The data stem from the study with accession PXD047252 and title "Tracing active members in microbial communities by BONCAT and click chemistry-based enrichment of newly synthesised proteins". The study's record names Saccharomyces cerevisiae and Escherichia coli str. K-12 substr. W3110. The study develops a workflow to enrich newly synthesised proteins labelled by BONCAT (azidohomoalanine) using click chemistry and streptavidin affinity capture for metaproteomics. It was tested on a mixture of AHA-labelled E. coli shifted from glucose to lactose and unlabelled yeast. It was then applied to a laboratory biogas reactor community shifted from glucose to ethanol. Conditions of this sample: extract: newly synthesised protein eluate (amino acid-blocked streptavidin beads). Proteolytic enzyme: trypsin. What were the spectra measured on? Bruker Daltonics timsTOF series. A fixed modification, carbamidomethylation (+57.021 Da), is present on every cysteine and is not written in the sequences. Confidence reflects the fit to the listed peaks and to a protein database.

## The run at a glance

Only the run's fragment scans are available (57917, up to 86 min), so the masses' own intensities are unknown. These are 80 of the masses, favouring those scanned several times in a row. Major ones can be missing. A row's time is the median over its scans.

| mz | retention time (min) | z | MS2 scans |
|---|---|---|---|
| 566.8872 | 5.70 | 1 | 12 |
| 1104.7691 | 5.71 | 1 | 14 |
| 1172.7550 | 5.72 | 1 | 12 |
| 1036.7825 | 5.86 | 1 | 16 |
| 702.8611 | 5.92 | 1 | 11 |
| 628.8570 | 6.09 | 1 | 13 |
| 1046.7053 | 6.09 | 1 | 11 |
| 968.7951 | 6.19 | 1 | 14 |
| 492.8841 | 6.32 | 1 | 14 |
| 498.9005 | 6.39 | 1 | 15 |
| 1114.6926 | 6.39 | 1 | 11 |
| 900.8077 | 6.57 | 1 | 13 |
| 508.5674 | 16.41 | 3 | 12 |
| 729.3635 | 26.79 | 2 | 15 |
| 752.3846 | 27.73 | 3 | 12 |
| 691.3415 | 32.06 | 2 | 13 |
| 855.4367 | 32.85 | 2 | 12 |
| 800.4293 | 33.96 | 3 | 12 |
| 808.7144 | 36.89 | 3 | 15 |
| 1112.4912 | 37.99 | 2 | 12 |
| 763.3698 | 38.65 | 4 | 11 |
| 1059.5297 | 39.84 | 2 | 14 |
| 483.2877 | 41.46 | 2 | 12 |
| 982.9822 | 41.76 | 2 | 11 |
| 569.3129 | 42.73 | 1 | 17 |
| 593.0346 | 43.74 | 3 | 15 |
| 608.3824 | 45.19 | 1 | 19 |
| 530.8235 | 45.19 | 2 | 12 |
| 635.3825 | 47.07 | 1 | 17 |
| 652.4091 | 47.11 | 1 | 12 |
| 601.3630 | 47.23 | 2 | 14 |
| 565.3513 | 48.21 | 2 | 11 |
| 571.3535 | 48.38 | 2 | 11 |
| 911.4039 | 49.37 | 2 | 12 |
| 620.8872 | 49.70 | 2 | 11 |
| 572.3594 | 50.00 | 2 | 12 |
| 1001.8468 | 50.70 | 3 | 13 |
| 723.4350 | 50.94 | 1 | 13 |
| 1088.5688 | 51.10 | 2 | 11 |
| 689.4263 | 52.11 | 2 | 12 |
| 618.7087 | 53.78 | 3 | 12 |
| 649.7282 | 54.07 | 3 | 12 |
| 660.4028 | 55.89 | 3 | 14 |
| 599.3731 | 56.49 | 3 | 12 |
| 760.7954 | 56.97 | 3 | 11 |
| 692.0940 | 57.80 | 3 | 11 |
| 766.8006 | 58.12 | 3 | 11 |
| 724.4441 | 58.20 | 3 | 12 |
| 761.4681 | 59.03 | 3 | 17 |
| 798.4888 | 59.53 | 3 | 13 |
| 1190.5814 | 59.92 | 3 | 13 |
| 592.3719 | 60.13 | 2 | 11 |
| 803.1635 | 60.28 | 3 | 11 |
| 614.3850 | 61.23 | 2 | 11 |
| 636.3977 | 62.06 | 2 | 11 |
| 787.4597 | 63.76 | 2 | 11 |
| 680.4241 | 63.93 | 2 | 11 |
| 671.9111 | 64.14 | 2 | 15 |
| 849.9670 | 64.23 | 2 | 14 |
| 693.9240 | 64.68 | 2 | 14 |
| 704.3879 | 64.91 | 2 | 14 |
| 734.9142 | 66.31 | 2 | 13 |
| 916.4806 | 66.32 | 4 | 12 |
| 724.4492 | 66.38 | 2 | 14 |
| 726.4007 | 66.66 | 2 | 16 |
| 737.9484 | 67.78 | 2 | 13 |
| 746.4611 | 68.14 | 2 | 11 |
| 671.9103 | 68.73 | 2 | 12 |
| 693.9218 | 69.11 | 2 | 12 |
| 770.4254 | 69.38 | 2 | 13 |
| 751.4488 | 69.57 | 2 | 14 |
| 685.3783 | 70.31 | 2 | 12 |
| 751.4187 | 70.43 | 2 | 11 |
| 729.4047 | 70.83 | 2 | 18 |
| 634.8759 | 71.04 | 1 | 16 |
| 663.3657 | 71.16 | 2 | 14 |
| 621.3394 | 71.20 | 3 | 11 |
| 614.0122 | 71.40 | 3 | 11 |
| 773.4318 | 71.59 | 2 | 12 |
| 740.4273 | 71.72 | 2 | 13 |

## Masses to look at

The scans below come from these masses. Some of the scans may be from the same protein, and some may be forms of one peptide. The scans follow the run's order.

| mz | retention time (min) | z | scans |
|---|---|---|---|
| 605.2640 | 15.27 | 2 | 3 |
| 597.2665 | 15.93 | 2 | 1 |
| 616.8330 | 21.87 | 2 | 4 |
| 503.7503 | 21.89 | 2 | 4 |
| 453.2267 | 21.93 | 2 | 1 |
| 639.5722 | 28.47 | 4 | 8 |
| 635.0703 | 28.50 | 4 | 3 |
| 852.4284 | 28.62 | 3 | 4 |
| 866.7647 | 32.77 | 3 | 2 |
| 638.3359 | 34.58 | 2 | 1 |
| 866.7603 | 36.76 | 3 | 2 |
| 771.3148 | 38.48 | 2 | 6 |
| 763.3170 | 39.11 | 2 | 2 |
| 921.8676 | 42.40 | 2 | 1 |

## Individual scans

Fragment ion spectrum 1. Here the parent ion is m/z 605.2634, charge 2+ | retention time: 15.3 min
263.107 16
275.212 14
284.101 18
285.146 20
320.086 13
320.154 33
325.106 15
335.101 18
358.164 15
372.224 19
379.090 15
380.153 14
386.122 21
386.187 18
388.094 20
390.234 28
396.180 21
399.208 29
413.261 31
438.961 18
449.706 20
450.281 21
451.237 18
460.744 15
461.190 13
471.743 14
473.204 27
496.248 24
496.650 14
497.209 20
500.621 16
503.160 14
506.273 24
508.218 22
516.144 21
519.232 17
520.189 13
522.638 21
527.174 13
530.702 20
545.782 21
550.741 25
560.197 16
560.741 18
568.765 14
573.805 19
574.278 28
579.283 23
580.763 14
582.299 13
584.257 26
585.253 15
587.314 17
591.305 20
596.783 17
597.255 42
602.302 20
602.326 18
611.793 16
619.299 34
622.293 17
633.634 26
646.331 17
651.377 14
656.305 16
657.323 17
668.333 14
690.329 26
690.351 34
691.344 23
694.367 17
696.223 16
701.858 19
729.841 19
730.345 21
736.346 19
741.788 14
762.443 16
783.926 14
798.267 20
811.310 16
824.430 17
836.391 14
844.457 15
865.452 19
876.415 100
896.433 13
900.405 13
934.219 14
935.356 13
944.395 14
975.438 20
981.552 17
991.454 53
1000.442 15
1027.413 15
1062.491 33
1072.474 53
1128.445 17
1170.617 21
Fragment assignments:
275.212: y2 +KK
390.234: y3 +D
619.299: y5 +ND
690.351: y6 +A
876.415: y7 +W
991.454: y8 +D
1062.491: y9 +A
520.189: b4
372.224: y3-18
Top candidate: M(ox)ADWANDDKK
Probability correct: 99%

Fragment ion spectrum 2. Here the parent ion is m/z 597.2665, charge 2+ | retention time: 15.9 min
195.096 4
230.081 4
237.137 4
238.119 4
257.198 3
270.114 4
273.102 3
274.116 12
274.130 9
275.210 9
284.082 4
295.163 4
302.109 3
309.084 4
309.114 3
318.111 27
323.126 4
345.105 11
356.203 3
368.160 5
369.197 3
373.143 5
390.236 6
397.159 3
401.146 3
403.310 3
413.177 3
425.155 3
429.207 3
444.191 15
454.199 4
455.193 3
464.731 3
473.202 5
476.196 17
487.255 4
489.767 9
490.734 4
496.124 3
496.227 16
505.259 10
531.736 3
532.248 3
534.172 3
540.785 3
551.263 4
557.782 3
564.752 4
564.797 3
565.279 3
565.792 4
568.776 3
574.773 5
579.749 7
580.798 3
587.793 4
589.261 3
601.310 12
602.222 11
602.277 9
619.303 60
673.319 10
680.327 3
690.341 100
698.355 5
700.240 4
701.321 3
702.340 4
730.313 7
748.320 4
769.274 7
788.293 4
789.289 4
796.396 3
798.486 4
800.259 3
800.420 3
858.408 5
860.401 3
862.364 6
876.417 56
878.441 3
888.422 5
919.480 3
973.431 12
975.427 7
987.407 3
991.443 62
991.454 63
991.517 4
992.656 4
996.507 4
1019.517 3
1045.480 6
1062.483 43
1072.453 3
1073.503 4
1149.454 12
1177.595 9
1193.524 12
Relative to scan 1, this peptide measures about 15.99 Da lighter. Shared peaks include scan 1's y2, y3, y5, y6, y7, y8 and y9.
Fragment assignments:
275.210: y2 +KK
390.236: y3 +D
505.259: y4 +D
619.303: y5 +N
690.341: y6 +A
876.417: y7 +W
991.443: y8 +D
496.227: y8^2
1062.483: y9 +A
318.111: b3 +MAD
257.198: y2-18
487.255: y4-18
602.277: y5-17
673.319: y6-17
858.408: y7-18
973.431: y8-18
1193.524: p
345.105: int. NDD
Top candidate: MADWANDDKK
Probability correct: 99%

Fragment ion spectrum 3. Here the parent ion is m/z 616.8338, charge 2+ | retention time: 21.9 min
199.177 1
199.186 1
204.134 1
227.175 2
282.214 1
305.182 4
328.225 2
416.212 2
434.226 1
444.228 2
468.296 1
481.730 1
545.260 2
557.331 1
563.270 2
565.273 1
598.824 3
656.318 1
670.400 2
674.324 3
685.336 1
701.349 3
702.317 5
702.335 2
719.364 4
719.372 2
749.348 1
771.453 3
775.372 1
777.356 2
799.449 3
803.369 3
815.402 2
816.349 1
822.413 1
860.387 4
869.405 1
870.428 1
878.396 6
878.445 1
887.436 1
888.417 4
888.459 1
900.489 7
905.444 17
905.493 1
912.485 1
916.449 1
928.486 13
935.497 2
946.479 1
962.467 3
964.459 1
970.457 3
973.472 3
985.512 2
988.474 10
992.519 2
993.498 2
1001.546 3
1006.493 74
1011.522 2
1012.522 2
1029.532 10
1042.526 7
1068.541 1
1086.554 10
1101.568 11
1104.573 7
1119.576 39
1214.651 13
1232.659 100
Fragment assignments:
204.134: y2 +GK
305.182: y3 +T
434.226: y4 +E
563.270: y5 +E
719.372: y6 +R
905.444: y7 +W
1006.493: y8 +T
1119.576: y9 +L
227.175: b2 +LL
328.225: b3 +T
670.400: b5 +WR
799.449: b6 +E
928.486: b7 +E
1029.532: b8 +T
1086.554: b9 +G
416.212: y4-18
545.260: y5-18
701.349: y6-18
702.335: y6-17
887.436: y7-18
888.417: y7-17
988.474: y8-18
1101.568: y9-18
1011.522: b8-18
1068.541: b9-18
199.177: a2
771.453: a6
900.489: a7
1001.546: a8
1232.659: p
Top candidate: LLTWREETGK
Probability correct: 99%

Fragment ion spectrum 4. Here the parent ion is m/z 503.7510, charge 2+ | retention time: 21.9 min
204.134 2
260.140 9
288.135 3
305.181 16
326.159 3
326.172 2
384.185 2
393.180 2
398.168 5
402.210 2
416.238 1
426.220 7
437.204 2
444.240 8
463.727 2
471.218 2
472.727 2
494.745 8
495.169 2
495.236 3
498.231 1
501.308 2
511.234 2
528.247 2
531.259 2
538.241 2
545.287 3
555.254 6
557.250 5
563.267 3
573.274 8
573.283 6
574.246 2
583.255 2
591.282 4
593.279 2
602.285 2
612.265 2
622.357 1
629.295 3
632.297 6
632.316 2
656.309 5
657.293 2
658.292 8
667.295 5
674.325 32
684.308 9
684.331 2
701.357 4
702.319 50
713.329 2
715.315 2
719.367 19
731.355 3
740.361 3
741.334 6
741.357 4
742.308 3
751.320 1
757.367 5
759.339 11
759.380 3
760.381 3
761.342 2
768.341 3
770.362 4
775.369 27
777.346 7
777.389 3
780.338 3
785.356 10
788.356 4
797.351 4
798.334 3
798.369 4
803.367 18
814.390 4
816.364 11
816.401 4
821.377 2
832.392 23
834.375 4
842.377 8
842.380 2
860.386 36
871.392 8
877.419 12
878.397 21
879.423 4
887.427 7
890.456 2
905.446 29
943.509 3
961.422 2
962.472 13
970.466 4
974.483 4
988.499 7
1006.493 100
Relative to scan 3, this peptide measures about 226.17 Da lighter. Recurring here: scan 3's y2, y3, y5, y6 and y7. Moved by the same mass: scan 3's b6 to 573.274 (b4 here), b7 to 702.319 (b5 here), b8 to 803.367 (b6 here), b9 to 860.386 (b7 here).
Fragment assignments:
204.134: y2 +GK
305.181: y3 +T
563.267: y5 +EE
719.367: y6 +R
905.446: y7 +W
288.135: b2 +TW
573.274: b4 +RE
702.319: b5 +E
803.367: b6 +T
860.386: b7 +G
701.357: y6-18
887.427: y7-18
426.220: b3-18
684.308: b5-18
785.356: b6-18
393.180: b6-18^2
842.380: b7-18
260.140: a2
416.238: a3
674.325: a5
775.369: a6
832.392: a7
494.745: p-18^2
495.236: p-17^2
1006.493: p
Top candidate: TWREETGK
Probability correct: 99%

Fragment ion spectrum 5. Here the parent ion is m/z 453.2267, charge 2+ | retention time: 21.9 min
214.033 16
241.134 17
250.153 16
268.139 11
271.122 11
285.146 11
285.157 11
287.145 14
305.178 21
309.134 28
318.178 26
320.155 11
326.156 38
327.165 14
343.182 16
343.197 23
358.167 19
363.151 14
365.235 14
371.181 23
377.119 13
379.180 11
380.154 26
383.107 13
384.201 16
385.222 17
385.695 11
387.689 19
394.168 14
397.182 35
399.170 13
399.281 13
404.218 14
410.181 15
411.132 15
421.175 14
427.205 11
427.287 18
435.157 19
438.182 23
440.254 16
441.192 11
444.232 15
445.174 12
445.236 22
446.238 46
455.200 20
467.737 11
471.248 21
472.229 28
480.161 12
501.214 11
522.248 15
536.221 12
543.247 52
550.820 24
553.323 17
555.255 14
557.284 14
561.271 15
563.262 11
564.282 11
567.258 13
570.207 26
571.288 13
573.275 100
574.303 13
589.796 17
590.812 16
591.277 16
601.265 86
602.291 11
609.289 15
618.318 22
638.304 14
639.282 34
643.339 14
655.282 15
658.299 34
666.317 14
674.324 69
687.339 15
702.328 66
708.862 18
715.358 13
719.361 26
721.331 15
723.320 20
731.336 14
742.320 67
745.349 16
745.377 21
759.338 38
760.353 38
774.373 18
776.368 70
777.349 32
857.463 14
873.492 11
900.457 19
Relative to scan 4, this peptide measures about 101.05 Da lighter. Recurring here: scan 4's y3, y5 and y6. Moved by the same mass: that scan's b4 to 472.229 (b3 here), b5 to 601.265 (b4 here), b6 to 702.328 (b5 here), b7 to 759.338 (b6 here).
Fragment assignments:
305.178: y3 +TGK
563.262: y5 +EE
719.361: y6 +R
343.182: b2 +WR
472.229: b3 +E
601.265: b4 +E
702.328: b5 +T
759.338: b6 +G
326.156: b2-17
455.200: b3-17
742.320: b6-17
444.232: a3
573.275: a4
674.324: a5
731.336: a6
Top candidate: WREETGK
Probability correct: 95%

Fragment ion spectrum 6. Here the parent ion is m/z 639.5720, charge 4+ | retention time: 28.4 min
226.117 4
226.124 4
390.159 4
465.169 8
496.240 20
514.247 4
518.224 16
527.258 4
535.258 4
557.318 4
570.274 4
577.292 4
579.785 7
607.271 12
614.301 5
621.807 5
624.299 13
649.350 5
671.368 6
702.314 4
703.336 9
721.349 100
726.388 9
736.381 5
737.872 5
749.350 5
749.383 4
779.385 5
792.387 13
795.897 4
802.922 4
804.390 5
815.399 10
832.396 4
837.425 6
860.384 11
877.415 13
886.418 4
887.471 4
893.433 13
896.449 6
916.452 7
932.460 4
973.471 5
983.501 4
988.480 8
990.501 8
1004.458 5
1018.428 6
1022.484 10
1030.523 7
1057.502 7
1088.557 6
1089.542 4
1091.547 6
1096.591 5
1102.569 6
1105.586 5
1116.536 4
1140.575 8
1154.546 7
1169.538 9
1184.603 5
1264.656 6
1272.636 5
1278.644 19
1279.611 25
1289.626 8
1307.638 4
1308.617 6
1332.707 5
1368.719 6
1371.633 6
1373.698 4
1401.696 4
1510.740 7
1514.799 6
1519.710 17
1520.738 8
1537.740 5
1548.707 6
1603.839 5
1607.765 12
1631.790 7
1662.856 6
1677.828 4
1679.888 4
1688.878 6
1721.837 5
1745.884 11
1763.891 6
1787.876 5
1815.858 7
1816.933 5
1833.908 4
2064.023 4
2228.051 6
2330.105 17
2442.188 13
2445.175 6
Fragment assignments:
496.240: y4
624.299: y5 +Q
721.349: y6 +P
792.387: y7 +A
893.433: y8 +T
1022.484: y9 +E
1169.538: y10 +F
2228.051: y19
2442.188: y21 +LT
1662.856: b14
1763.891: b15 +T
1030.523: b18^2 +APQ
607.271: y5-17
703.336: y6-18
1004.458: y9-18
649.350: b11-18^2
1368.719: b12-18
1745.884: b15-18
1816.933: b16-18
518.224: int. PQYE
557.318: int. LTWR
Top candidate: LLTWREETGKTAFETAPQYEGK
Probability correct: 90%

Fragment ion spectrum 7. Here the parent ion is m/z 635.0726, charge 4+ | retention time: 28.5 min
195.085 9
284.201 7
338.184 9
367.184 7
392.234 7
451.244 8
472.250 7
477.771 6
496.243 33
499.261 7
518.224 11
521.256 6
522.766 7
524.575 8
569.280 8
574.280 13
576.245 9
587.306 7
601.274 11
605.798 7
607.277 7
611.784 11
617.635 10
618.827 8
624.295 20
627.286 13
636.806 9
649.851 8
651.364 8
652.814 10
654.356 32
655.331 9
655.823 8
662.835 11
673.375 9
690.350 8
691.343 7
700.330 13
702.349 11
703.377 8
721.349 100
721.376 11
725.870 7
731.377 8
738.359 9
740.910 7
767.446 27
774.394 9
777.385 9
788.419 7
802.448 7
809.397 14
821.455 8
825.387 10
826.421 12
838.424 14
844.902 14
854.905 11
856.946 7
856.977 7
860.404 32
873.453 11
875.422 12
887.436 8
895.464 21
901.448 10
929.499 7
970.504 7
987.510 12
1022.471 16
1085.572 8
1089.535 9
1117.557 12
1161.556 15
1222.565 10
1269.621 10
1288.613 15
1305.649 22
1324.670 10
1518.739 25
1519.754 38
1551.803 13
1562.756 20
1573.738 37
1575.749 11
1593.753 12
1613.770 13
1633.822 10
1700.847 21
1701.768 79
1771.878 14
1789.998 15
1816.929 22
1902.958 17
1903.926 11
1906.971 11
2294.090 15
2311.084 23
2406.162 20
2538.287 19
Fragment assignments:
496.243: y4
624.295: y5 +Q
721.349: y6 +P
875.422: y8 +T(-h2o)A
1222.565: y11 +AFE
611.784: y11^2
2311.084: y20
873.453: b15^2
1816.929: b16 +A
607.277: y5-17
2294.090: y20-17
2406.162: y21-18
518.224: int. PQYE
601.274: int. WREE
Top candidate: LLTWREETGKTAFET(-h2o)APQYEGK
Probability correct: 10%
Could also be: LLTWREETGKT(-h2o)AFETAPQYEGK (5%); LLT(-h2o)WREETGKTAFETAPQYEGK (5%); LLTWREET(-h2o)GKTAFETAPQYEGK (5%)
Localization is not certain.

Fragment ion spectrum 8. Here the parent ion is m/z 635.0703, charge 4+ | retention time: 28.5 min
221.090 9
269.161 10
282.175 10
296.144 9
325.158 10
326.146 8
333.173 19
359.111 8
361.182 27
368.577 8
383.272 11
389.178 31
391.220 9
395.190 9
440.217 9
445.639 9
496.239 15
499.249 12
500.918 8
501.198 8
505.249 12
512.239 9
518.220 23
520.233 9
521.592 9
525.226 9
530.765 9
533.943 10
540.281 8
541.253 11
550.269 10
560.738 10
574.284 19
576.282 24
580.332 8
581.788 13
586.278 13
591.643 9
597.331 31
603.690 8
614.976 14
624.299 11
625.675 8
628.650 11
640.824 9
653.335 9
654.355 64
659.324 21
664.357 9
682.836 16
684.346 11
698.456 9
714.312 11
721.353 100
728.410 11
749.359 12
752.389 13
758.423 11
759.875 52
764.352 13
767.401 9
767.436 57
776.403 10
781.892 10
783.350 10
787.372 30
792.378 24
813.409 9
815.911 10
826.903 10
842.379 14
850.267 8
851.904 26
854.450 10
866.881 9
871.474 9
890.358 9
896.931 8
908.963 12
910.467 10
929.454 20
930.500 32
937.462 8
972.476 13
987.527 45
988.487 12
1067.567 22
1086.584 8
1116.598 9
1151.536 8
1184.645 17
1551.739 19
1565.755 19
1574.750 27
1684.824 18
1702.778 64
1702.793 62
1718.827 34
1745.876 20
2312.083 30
Fragment assignments:
333.173: y3 +EGK
496.239: y4 +Y
624.299: y5 +Q
721.353: y6 +P
361.182: y6^2
792.378: y7 +A
1151.536: y10 +FET(-h2o)
576.282: y10^2
767.401: b13^2
1745.876: b15 +ET(-h2o)
908.963: b16^2 +A
391.220: b6-18^2
910.467: b7-18
Top candidate: LLTWREETGKTAFET(-h2o)APQYEGK
Probability correct: 10%
Could also be: LLT(-h2o)WREETGKTAFETAPQYEGK (10%); LLTWREETGKTAFE(-h2o)TAPQYEGK (5%); LLTWRE(-h2o)ETGKTAFETAPQYEGK (5%)
Localization is not certain.

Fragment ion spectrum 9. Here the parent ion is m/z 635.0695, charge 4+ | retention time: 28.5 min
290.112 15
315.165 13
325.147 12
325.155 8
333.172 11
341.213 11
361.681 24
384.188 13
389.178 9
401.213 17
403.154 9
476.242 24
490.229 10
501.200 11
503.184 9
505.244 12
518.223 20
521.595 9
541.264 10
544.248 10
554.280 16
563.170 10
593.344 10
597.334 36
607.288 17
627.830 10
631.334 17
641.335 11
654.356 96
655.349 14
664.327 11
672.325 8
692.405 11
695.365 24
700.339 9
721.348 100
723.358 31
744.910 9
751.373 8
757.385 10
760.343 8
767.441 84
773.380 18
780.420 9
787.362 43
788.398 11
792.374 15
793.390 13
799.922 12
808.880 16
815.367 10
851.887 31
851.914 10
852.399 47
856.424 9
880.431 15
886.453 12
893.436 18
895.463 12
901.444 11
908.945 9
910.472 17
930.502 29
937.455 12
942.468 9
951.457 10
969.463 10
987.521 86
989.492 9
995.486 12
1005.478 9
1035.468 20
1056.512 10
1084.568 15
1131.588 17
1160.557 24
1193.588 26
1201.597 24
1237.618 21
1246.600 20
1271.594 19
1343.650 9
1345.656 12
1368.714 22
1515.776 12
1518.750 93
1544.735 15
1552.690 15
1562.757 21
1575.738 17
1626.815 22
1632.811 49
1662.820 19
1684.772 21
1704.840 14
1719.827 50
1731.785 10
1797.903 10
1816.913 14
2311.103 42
Fragment assignments:
333.172: y3 +EGK
721.348: y6 +PQY
792.374: y7 +A
893.436: y8 +T
2311.103: y20
910.472: b7
1368.714: b12
1515.776: b13 +F
1816.913: b16 +ETA
908.945: b16^2
315.165: y3-18
1626.815: b14-18
Top candidate: LLT(-h2o)WREETGKTAFETAPQYEGK
Probability correct: 20%
Could also be: LLTWRE(-h2o)ETGKTAFETAPQYEGK (10%); LLTWREE(-h2o)TGKTAFETAPQYEGK (10%)
Localization is not certain.

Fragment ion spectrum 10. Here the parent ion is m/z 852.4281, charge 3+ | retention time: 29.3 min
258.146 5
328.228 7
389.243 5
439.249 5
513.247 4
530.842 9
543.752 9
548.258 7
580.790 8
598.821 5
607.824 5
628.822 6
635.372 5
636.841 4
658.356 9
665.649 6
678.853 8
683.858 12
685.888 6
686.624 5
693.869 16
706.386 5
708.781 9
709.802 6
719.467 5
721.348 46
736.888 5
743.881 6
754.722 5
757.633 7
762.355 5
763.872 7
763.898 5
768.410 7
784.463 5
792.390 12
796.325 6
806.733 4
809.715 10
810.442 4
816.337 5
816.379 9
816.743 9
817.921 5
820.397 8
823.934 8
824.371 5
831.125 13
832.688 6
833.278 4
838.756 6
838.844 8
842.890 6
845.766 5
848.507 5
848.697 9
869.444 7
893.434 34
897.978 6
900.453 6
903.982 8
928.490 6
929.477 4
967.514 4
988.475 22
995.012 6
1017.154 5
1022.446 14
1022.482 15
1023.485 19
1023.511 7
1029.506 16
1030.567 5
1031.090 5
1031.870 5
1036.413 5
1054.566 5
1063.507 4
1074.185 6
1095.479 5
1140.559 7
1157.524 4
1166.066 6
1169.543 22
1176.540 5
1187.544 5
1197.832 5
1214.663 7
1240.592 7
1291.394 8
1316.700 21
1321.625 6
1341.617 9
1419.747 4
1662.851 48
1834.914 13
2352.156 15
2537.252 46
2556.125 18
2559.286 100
The same neutral mass as scan 6, at another charge. The peaks in common include that scan's b14, y6, y7, y8, y9 and y10.
Fragment assignments:
721.348: y6
792.390: y7 +A
893.434: y8 +T
1022.482: y9 +E
1169.543: y10 +F
1240.592: y11 +A
1341.617: y12 +T
763.872: y14^2 +GK
328.228: b3 +LLT
928.490: b7
1214.663: b10 +TGK
607.824: b10^2
658.356: b11^2 +T
693.869: b12^2 +A
1662.851: b14 +FE
1834.914: b16 +TA
2352.156: b20
598.821: b10-18^2
Top candidate: LLTWREETGKTAFETAPQYEGK
Probability correct: 99%

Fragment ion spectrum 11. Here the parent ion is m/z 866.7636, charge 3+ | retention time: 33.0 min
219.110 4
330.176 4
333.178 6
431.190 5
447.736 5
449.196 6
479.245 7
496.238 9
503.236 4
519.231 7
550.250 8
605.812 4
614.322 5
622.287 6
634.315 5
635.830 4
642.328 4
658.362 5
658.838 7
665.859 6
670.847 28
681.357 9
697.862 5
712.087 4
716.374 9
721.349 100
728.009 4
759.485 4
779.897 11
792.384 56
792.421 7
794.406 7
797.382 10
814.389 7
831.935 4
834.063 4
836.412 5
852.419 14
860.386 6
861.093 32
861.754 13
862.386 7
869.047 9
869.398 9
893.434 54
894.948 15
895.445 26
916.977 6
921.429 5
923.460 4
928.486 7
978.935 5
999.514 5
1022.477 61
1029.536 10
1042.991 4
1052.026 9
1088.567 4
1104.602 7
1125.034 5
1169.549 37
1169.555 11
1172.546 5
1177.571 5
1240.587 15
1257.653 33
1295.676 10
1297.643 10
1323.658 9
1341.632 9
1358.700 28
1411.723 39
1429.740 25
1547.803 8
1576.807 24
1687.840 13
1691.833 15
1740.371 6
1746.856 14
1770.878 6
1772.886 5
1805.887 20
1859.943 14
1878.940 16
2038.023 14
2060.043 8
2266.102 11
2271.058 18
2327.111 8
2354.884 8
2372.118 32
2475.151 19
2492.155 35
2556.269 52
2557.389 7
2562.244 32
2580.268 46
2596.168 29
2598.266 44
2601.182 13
Compared with scan 10, the neutral mass is about 43.01 Da heavier. Recurring here: scan 10's b7, y6, y7, y8, y9, y10, y11 and y12. Moved by the same mass: that scan's b10 to 1257.653.
Fragment assignments:
333.178: y3 +EGK
496.238: y4 +Y
721.349: y6 +PQ
792.384: y7 +A
893.434: y8 +T
1022.477: y9 +E
1169.549: y10 +F
1240.587: y11 +A
1341.632: y12 +T
1042.991: y18^2
2271.058: y19 +W
2372.118: y20 +T
928.486: b7
1029.536: b8 +T
1257.653: b10 +GK(carb)
1358.700: b11 +T
1429.740: b12 +A
1576.807: b13 +F
1052.026: b18^2
2266.102: b19 +Y
670.847: b11-18^2
1411.723: b12-18
779.897: b13-18^2
1687.840: b14-18
894.948: b15-18^2
895.445: b15-17^2
1859.943: b16-18
1125.034: b19-17^2
861.093: p-17^3
2598.266: p
219.110: int. AF
330.176: int. TGK(carb)
Top candidate: LLTWREETGK(carb)TAFETAPQYEGK
Probability correct: 90%

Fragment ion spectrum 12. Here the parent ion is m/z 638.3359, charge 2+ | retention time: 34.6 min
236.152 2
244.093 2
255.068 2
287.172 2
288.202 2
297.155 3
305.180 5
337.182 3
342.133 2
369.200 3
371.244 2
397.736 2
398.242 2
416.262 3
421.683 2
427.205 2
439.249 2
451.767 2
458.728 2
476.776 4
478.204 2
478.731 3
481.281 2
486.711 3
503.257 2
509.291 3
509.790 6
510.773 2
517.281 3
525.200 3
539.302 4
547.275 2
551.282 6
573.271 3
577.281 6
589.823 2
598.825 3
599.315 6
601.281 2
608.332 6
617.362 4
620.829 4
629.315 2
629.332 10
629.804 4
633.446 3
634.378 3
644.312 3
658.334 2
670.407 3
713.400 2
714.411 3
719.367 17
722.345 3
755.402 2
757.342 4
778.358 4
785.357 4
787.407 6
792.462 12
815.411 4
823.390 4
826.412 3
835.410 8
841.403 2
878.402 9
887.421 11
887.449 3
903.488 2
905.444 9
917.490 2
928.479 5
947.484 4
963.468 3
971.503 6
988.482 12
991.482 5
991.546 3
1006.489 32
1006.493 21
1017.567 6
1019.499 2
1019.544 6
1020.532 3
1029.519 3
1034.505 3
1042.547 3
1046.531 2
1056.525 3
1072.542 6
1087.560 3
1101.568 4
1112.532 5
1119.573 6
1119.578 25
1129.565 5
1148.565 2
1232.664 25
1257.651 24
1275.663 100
Compared with scan 3, this peptide measures about 43.00 Da heavier. The peaks in common include scan 3's y3, y6, y7, y8 and y9. Moved by the same mass: that scan's b5 to 713.400, b7 to 971.503, b8 to 1072.542, b9 to 1129.565.
Fragment assignments:
305.180: y3 +TGK
719.367: y6 +REE
905.444: y7 +W
1006.493: y8 +T
1119.578: y9 +L
713.400: b5
971.503: b7 +EE
1072.542: b8 +T
1129.565: b9 +G
287.172: y3-18
887.449: y7-18
988.482: y8-18
1101.568: y9-18
551.282: y9-18^2
539.302: b4-18
1112.532: b9-17
629.332: p-18^2
1275.663: p
Top candidate: (carb)-LLTWREETGK
Probability correct: 85%

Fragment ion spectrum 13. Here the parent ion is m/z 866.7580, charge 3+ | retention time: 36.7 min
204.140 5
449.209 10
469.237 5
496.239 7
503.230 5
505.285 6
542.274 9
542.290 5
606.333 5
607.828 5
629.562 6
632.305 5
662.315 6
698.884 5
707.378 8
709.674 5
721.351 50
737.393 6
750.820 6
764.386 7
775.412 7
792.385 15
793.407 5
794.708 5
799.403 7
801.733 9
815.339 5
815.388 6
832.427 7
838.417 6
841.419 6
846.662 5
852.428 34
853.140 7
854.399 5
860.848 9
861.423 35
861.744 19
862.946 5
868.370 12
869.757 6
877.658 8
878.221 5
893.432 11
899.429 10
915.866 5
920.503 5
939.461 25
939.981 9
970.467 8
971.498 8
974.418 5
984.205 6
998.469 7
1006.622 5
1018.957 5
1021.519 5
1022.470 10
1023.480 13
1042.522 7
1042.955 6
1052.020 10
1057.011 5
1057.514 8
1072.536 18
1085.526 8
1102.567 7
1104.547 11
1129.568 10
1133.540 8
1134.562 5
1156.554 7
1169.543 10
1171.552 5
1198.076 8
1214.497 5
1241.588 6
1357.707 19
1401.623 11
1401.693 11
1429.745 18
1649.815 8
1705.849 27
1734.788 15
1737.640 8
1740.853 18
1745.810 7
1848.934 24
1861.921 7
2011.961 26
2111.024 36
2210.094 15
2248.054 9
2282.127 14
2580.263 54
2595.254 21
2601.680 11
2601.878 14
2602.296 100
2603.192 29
Same precursor as scan 11, but 4 min later. A modification may sit on another residue here, which would move the fragments between the two sites. Shared peaks include that scan's b12, b18^2, y4, y6, y7, y8, y9 and y10.
Fragment assignments:
496.239: y4
721.351: y6 +PQ
792.385: y7 +A
893.432: y8 +T
1022.470: y9 +E
1169.543: y10 +F
971.498: b7
1072.536: b8 +T
1129.568: b9 +G
1429.745: b12 +KTA
1705.849: b14 +FE
939.461: b16^2 +TA
1052.020: b18^2 +PQ
1133.540: b19^2 +Y
1198.076: b20^2 +E
503.230: y9-17^2
662.315: y12-18^2
1156.554: y20-17^2
Top candidate: (carb)-LLTWREETGKTAFETAPQYEGK
Probability correct: 75%

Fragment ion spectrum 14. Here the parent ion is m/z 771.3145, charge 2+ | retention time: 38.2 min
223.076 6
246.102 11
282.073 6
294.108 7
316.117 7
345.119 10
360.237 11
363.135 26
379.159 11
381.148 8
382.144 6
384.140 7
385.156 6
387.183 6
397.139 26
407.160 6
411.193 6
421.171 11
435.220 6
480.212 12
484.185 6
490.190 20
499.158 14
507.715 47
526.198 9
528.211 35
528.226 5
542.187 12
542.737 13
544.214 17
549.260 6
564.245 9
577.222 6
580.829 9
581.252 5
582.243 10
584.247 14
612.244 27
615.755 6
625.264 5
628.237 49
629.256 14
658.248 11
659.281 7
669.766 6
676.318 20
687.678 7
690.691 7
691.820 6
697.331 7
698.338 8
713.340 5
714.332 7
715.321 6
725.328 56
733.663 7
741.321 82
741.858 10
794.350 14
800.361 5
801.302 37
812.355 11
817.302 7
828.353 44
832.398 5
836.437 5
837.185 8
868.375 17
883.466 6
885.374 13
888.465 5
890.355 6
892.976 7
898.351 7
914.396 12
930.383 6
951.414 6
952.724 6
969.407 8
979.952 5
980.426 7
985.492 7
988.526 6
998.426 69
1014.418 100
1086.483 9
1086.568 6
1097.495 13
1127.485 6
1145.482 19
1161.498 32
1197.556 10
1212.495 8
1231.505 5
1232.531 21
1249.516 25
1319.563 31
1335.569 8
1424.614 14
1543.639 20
Fragment assignments:
223.076: y2 +GM(ox)
397.139: y4 +SS
544.214: y5 +F
817.302: y8 +SGE
930.383: y9 +I
384.140: b3 +HMD
499.158: b4 +D
612.244: b5 +I
725.328: b6 +I
812.355: b7 +S
998.426: b9 +GE
1145.482: b10 +F
1232.531: b11 +S
1319.563: b12 +S
480.212: y5-64
526.198: y5-18
794.350: b7-18
980.426: b9-18
1127.485: b10-18
564.245: b10-18^2
584.247: a5
697.331: a6
379.159: int. FSSG
421.171: int. SGEF
Top candidate: HMDDIISGEFSSGM(ox)
Probability correct: 99%

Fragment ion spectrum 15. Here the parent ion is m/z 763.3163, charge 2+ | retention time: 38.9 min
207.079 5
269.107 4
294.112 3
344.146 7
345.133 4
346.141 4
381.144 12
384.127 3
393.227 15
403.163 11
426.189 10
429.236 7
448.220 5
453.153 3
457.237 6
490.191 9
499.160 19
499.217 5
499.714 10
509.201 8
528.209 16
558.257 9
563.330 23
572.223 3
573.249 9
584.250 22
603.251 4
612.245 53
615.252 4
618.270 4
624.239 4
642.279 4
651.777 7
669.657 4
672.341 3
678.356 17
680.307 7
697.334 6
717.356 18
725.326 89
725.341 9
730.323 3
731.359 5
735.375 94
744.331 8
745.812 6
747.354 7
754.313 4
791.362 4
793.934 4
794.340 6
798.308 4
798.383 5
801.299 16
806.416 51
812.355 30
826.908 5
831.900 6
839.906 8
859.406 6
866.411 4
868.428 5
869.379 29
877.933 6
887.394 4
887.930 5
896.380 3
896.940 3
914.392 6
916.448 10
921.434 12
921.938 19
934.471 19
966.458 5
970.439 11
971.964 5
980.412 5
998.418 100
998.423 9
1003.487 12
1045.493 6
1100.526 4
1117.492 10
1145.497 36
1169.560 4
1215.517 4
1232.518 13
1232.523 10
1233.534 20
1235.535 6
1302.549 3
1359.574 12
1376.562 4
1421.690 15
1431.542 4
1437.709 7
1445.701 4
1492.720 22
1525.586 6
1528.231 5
Compared with scan 14, this peptide measures about 16.00 Da lighter. Recurring here: that scan's b4, b5, b6, b7, b9, b10 and b11. Moved by the same mass: scan 14's y2 to 207.079, y4 to 381.144, y5 to 528.209, y8 to 801.299, y9 to 914.392.
Fragment assignments:
207.079: y2 +GM
294.112: y3 +S
381.144: y4 +S
528.209: y5 +F
801.299: y8 +SGE
914.392: y9 +I
269.107: b2 +HM
384.127: b3 +D
499.160: b4 +D
612.245: b5 +I
725.326: b6 +I
812.355: b7 +S
869.379: b8 +G
998.423: b9 +E
499.714: b9^2
1145.497: b10 +F
573.249: b10^2
1232.523: b11 +S
1376.562: b13 +SG
896.380: y9-18
794.340: b7-18
426.189: b8-18^2
980.412: b9-18
584.250: a5
697.334: a6
1117.492: a10
754.313: p-18^2
344.146: int. DDI
429.236: int. DIIS
Top candidate: HMDDIISGEFSSGM
Probability correct: 99%

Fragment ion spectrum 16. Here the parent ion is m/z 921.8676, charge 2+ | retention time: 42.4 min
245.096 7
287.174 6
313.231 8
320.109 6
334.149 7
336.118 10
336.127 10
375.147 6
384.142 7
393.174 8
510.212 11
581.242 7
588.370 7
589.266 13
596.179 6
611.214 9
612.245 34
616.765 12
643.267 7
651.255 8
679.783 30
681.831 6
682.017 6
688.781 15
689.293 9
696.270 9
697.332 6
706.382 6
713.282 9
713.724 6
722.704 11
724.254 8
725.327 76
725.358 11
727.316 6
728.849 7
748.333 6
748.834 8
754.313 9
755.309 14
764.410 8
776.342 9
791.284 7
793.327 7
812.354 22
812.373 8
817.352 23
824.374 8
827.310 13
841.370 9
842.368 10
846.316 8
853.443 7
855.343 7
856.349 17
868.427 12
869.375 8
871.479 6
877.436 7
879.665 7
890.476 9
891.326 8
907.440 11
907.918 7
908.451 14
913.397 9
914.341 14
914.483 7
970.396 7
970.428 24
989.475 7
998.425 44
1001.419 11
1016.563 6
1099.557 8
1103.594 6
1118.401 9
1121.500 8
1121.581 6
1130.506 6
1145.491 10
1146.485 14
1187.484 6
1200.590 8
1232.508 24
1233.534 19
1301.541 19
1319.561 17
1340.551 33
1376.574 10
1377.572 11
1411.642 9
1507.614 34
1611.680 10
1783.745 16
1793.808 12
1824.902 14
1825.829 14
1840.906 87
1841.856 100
Against scan 15, this peptide measures about 317.10 Da heavier. Recurring here: scan 15's b5, b6, b7, b8, b9, b10, b11 and b13. Shifted by that mass: that scan's y3 to 611.214 (y6 here), y8 to 1118.401 (y11 here).
Fragment assignments:
336.127: y3 +MAD
611.214: y6 +SGM
1118.401: y11
612.245: b5
725.327: b6 +I
812.354: b7 +S
869.375: b8 +G
998.425: b9 +E
1145.491: b10 +F
1232.508: b11 +S
616.765: b11^2
1319.561: b12 +S
1376.574: b13 +G
688.781: b13^2
1507.614: b14 +M
754.313: b14^2
855.343: b16^2 +MA
827.310: y8-18
1301.541: b12-18
679.783: b13-18^2
697.332: a6
970.428: a9
320.109: int. GMM
1146.485: b10 13C
1377.572: b13 13C
Top candidate: HMDDIISGEFSSGMMAD
Probability correct: 99%

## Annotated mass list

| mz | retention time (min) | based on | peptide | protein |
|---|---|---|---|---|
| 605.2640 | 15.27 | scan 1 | M(ox)ADWANDDKK | ilvC |
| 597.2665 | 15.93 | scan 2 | MADWANDDKK | ilvC |
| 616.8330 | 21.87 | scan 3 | LLTWREETGK | ilvC |
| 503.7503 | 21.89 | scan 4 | TWREETGK | ilvC |
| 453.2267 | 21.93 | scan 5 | WREETGK | ilvC |
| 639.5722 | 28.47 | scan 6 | LLTWREETGKTAFETAPQYEGK | ilvC |
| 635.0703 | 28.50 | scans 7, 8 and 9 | LLT(-h2o)WREETGKTAFETAPQYEGK (only a guess) | ilvC, if the peptide is right |
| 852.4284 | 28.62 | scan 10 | LLTWREETGKTAFETAPQYEGK | ilvC |
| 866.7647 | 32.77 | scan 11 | LLTWREETGK(carb)TAFETAPQYEGK | ilvC |
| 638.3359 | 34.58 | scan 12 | (carb)-LLTWREETGK | ilvC |
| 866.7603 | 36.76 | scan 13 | (carb)-LLTWREETGKTAFETAPQYEGK (uncertain) | ilvC, if the peptide is right |
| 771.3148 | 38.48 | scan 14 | HMDDIISGEFSSGM(ox) | ilvC |
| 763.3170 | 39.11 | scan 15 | HMDDIISGEFSSGM | ilvC |
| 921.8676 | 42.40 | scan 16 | HMDDIISGEFSSGMMAD | ilvC |

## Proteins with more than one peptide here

- Scans 1, 2, 3, 4, 5, 6, 10, 11, 12, 14, 15 and 16: 7 peptides of Ketol-acid reductoisomerase (NADP(+)) (ilvC, P05793). These scans cover residues 303-348 of its 491 residues. Scans 7, 8, 9 and 13 may belong here too.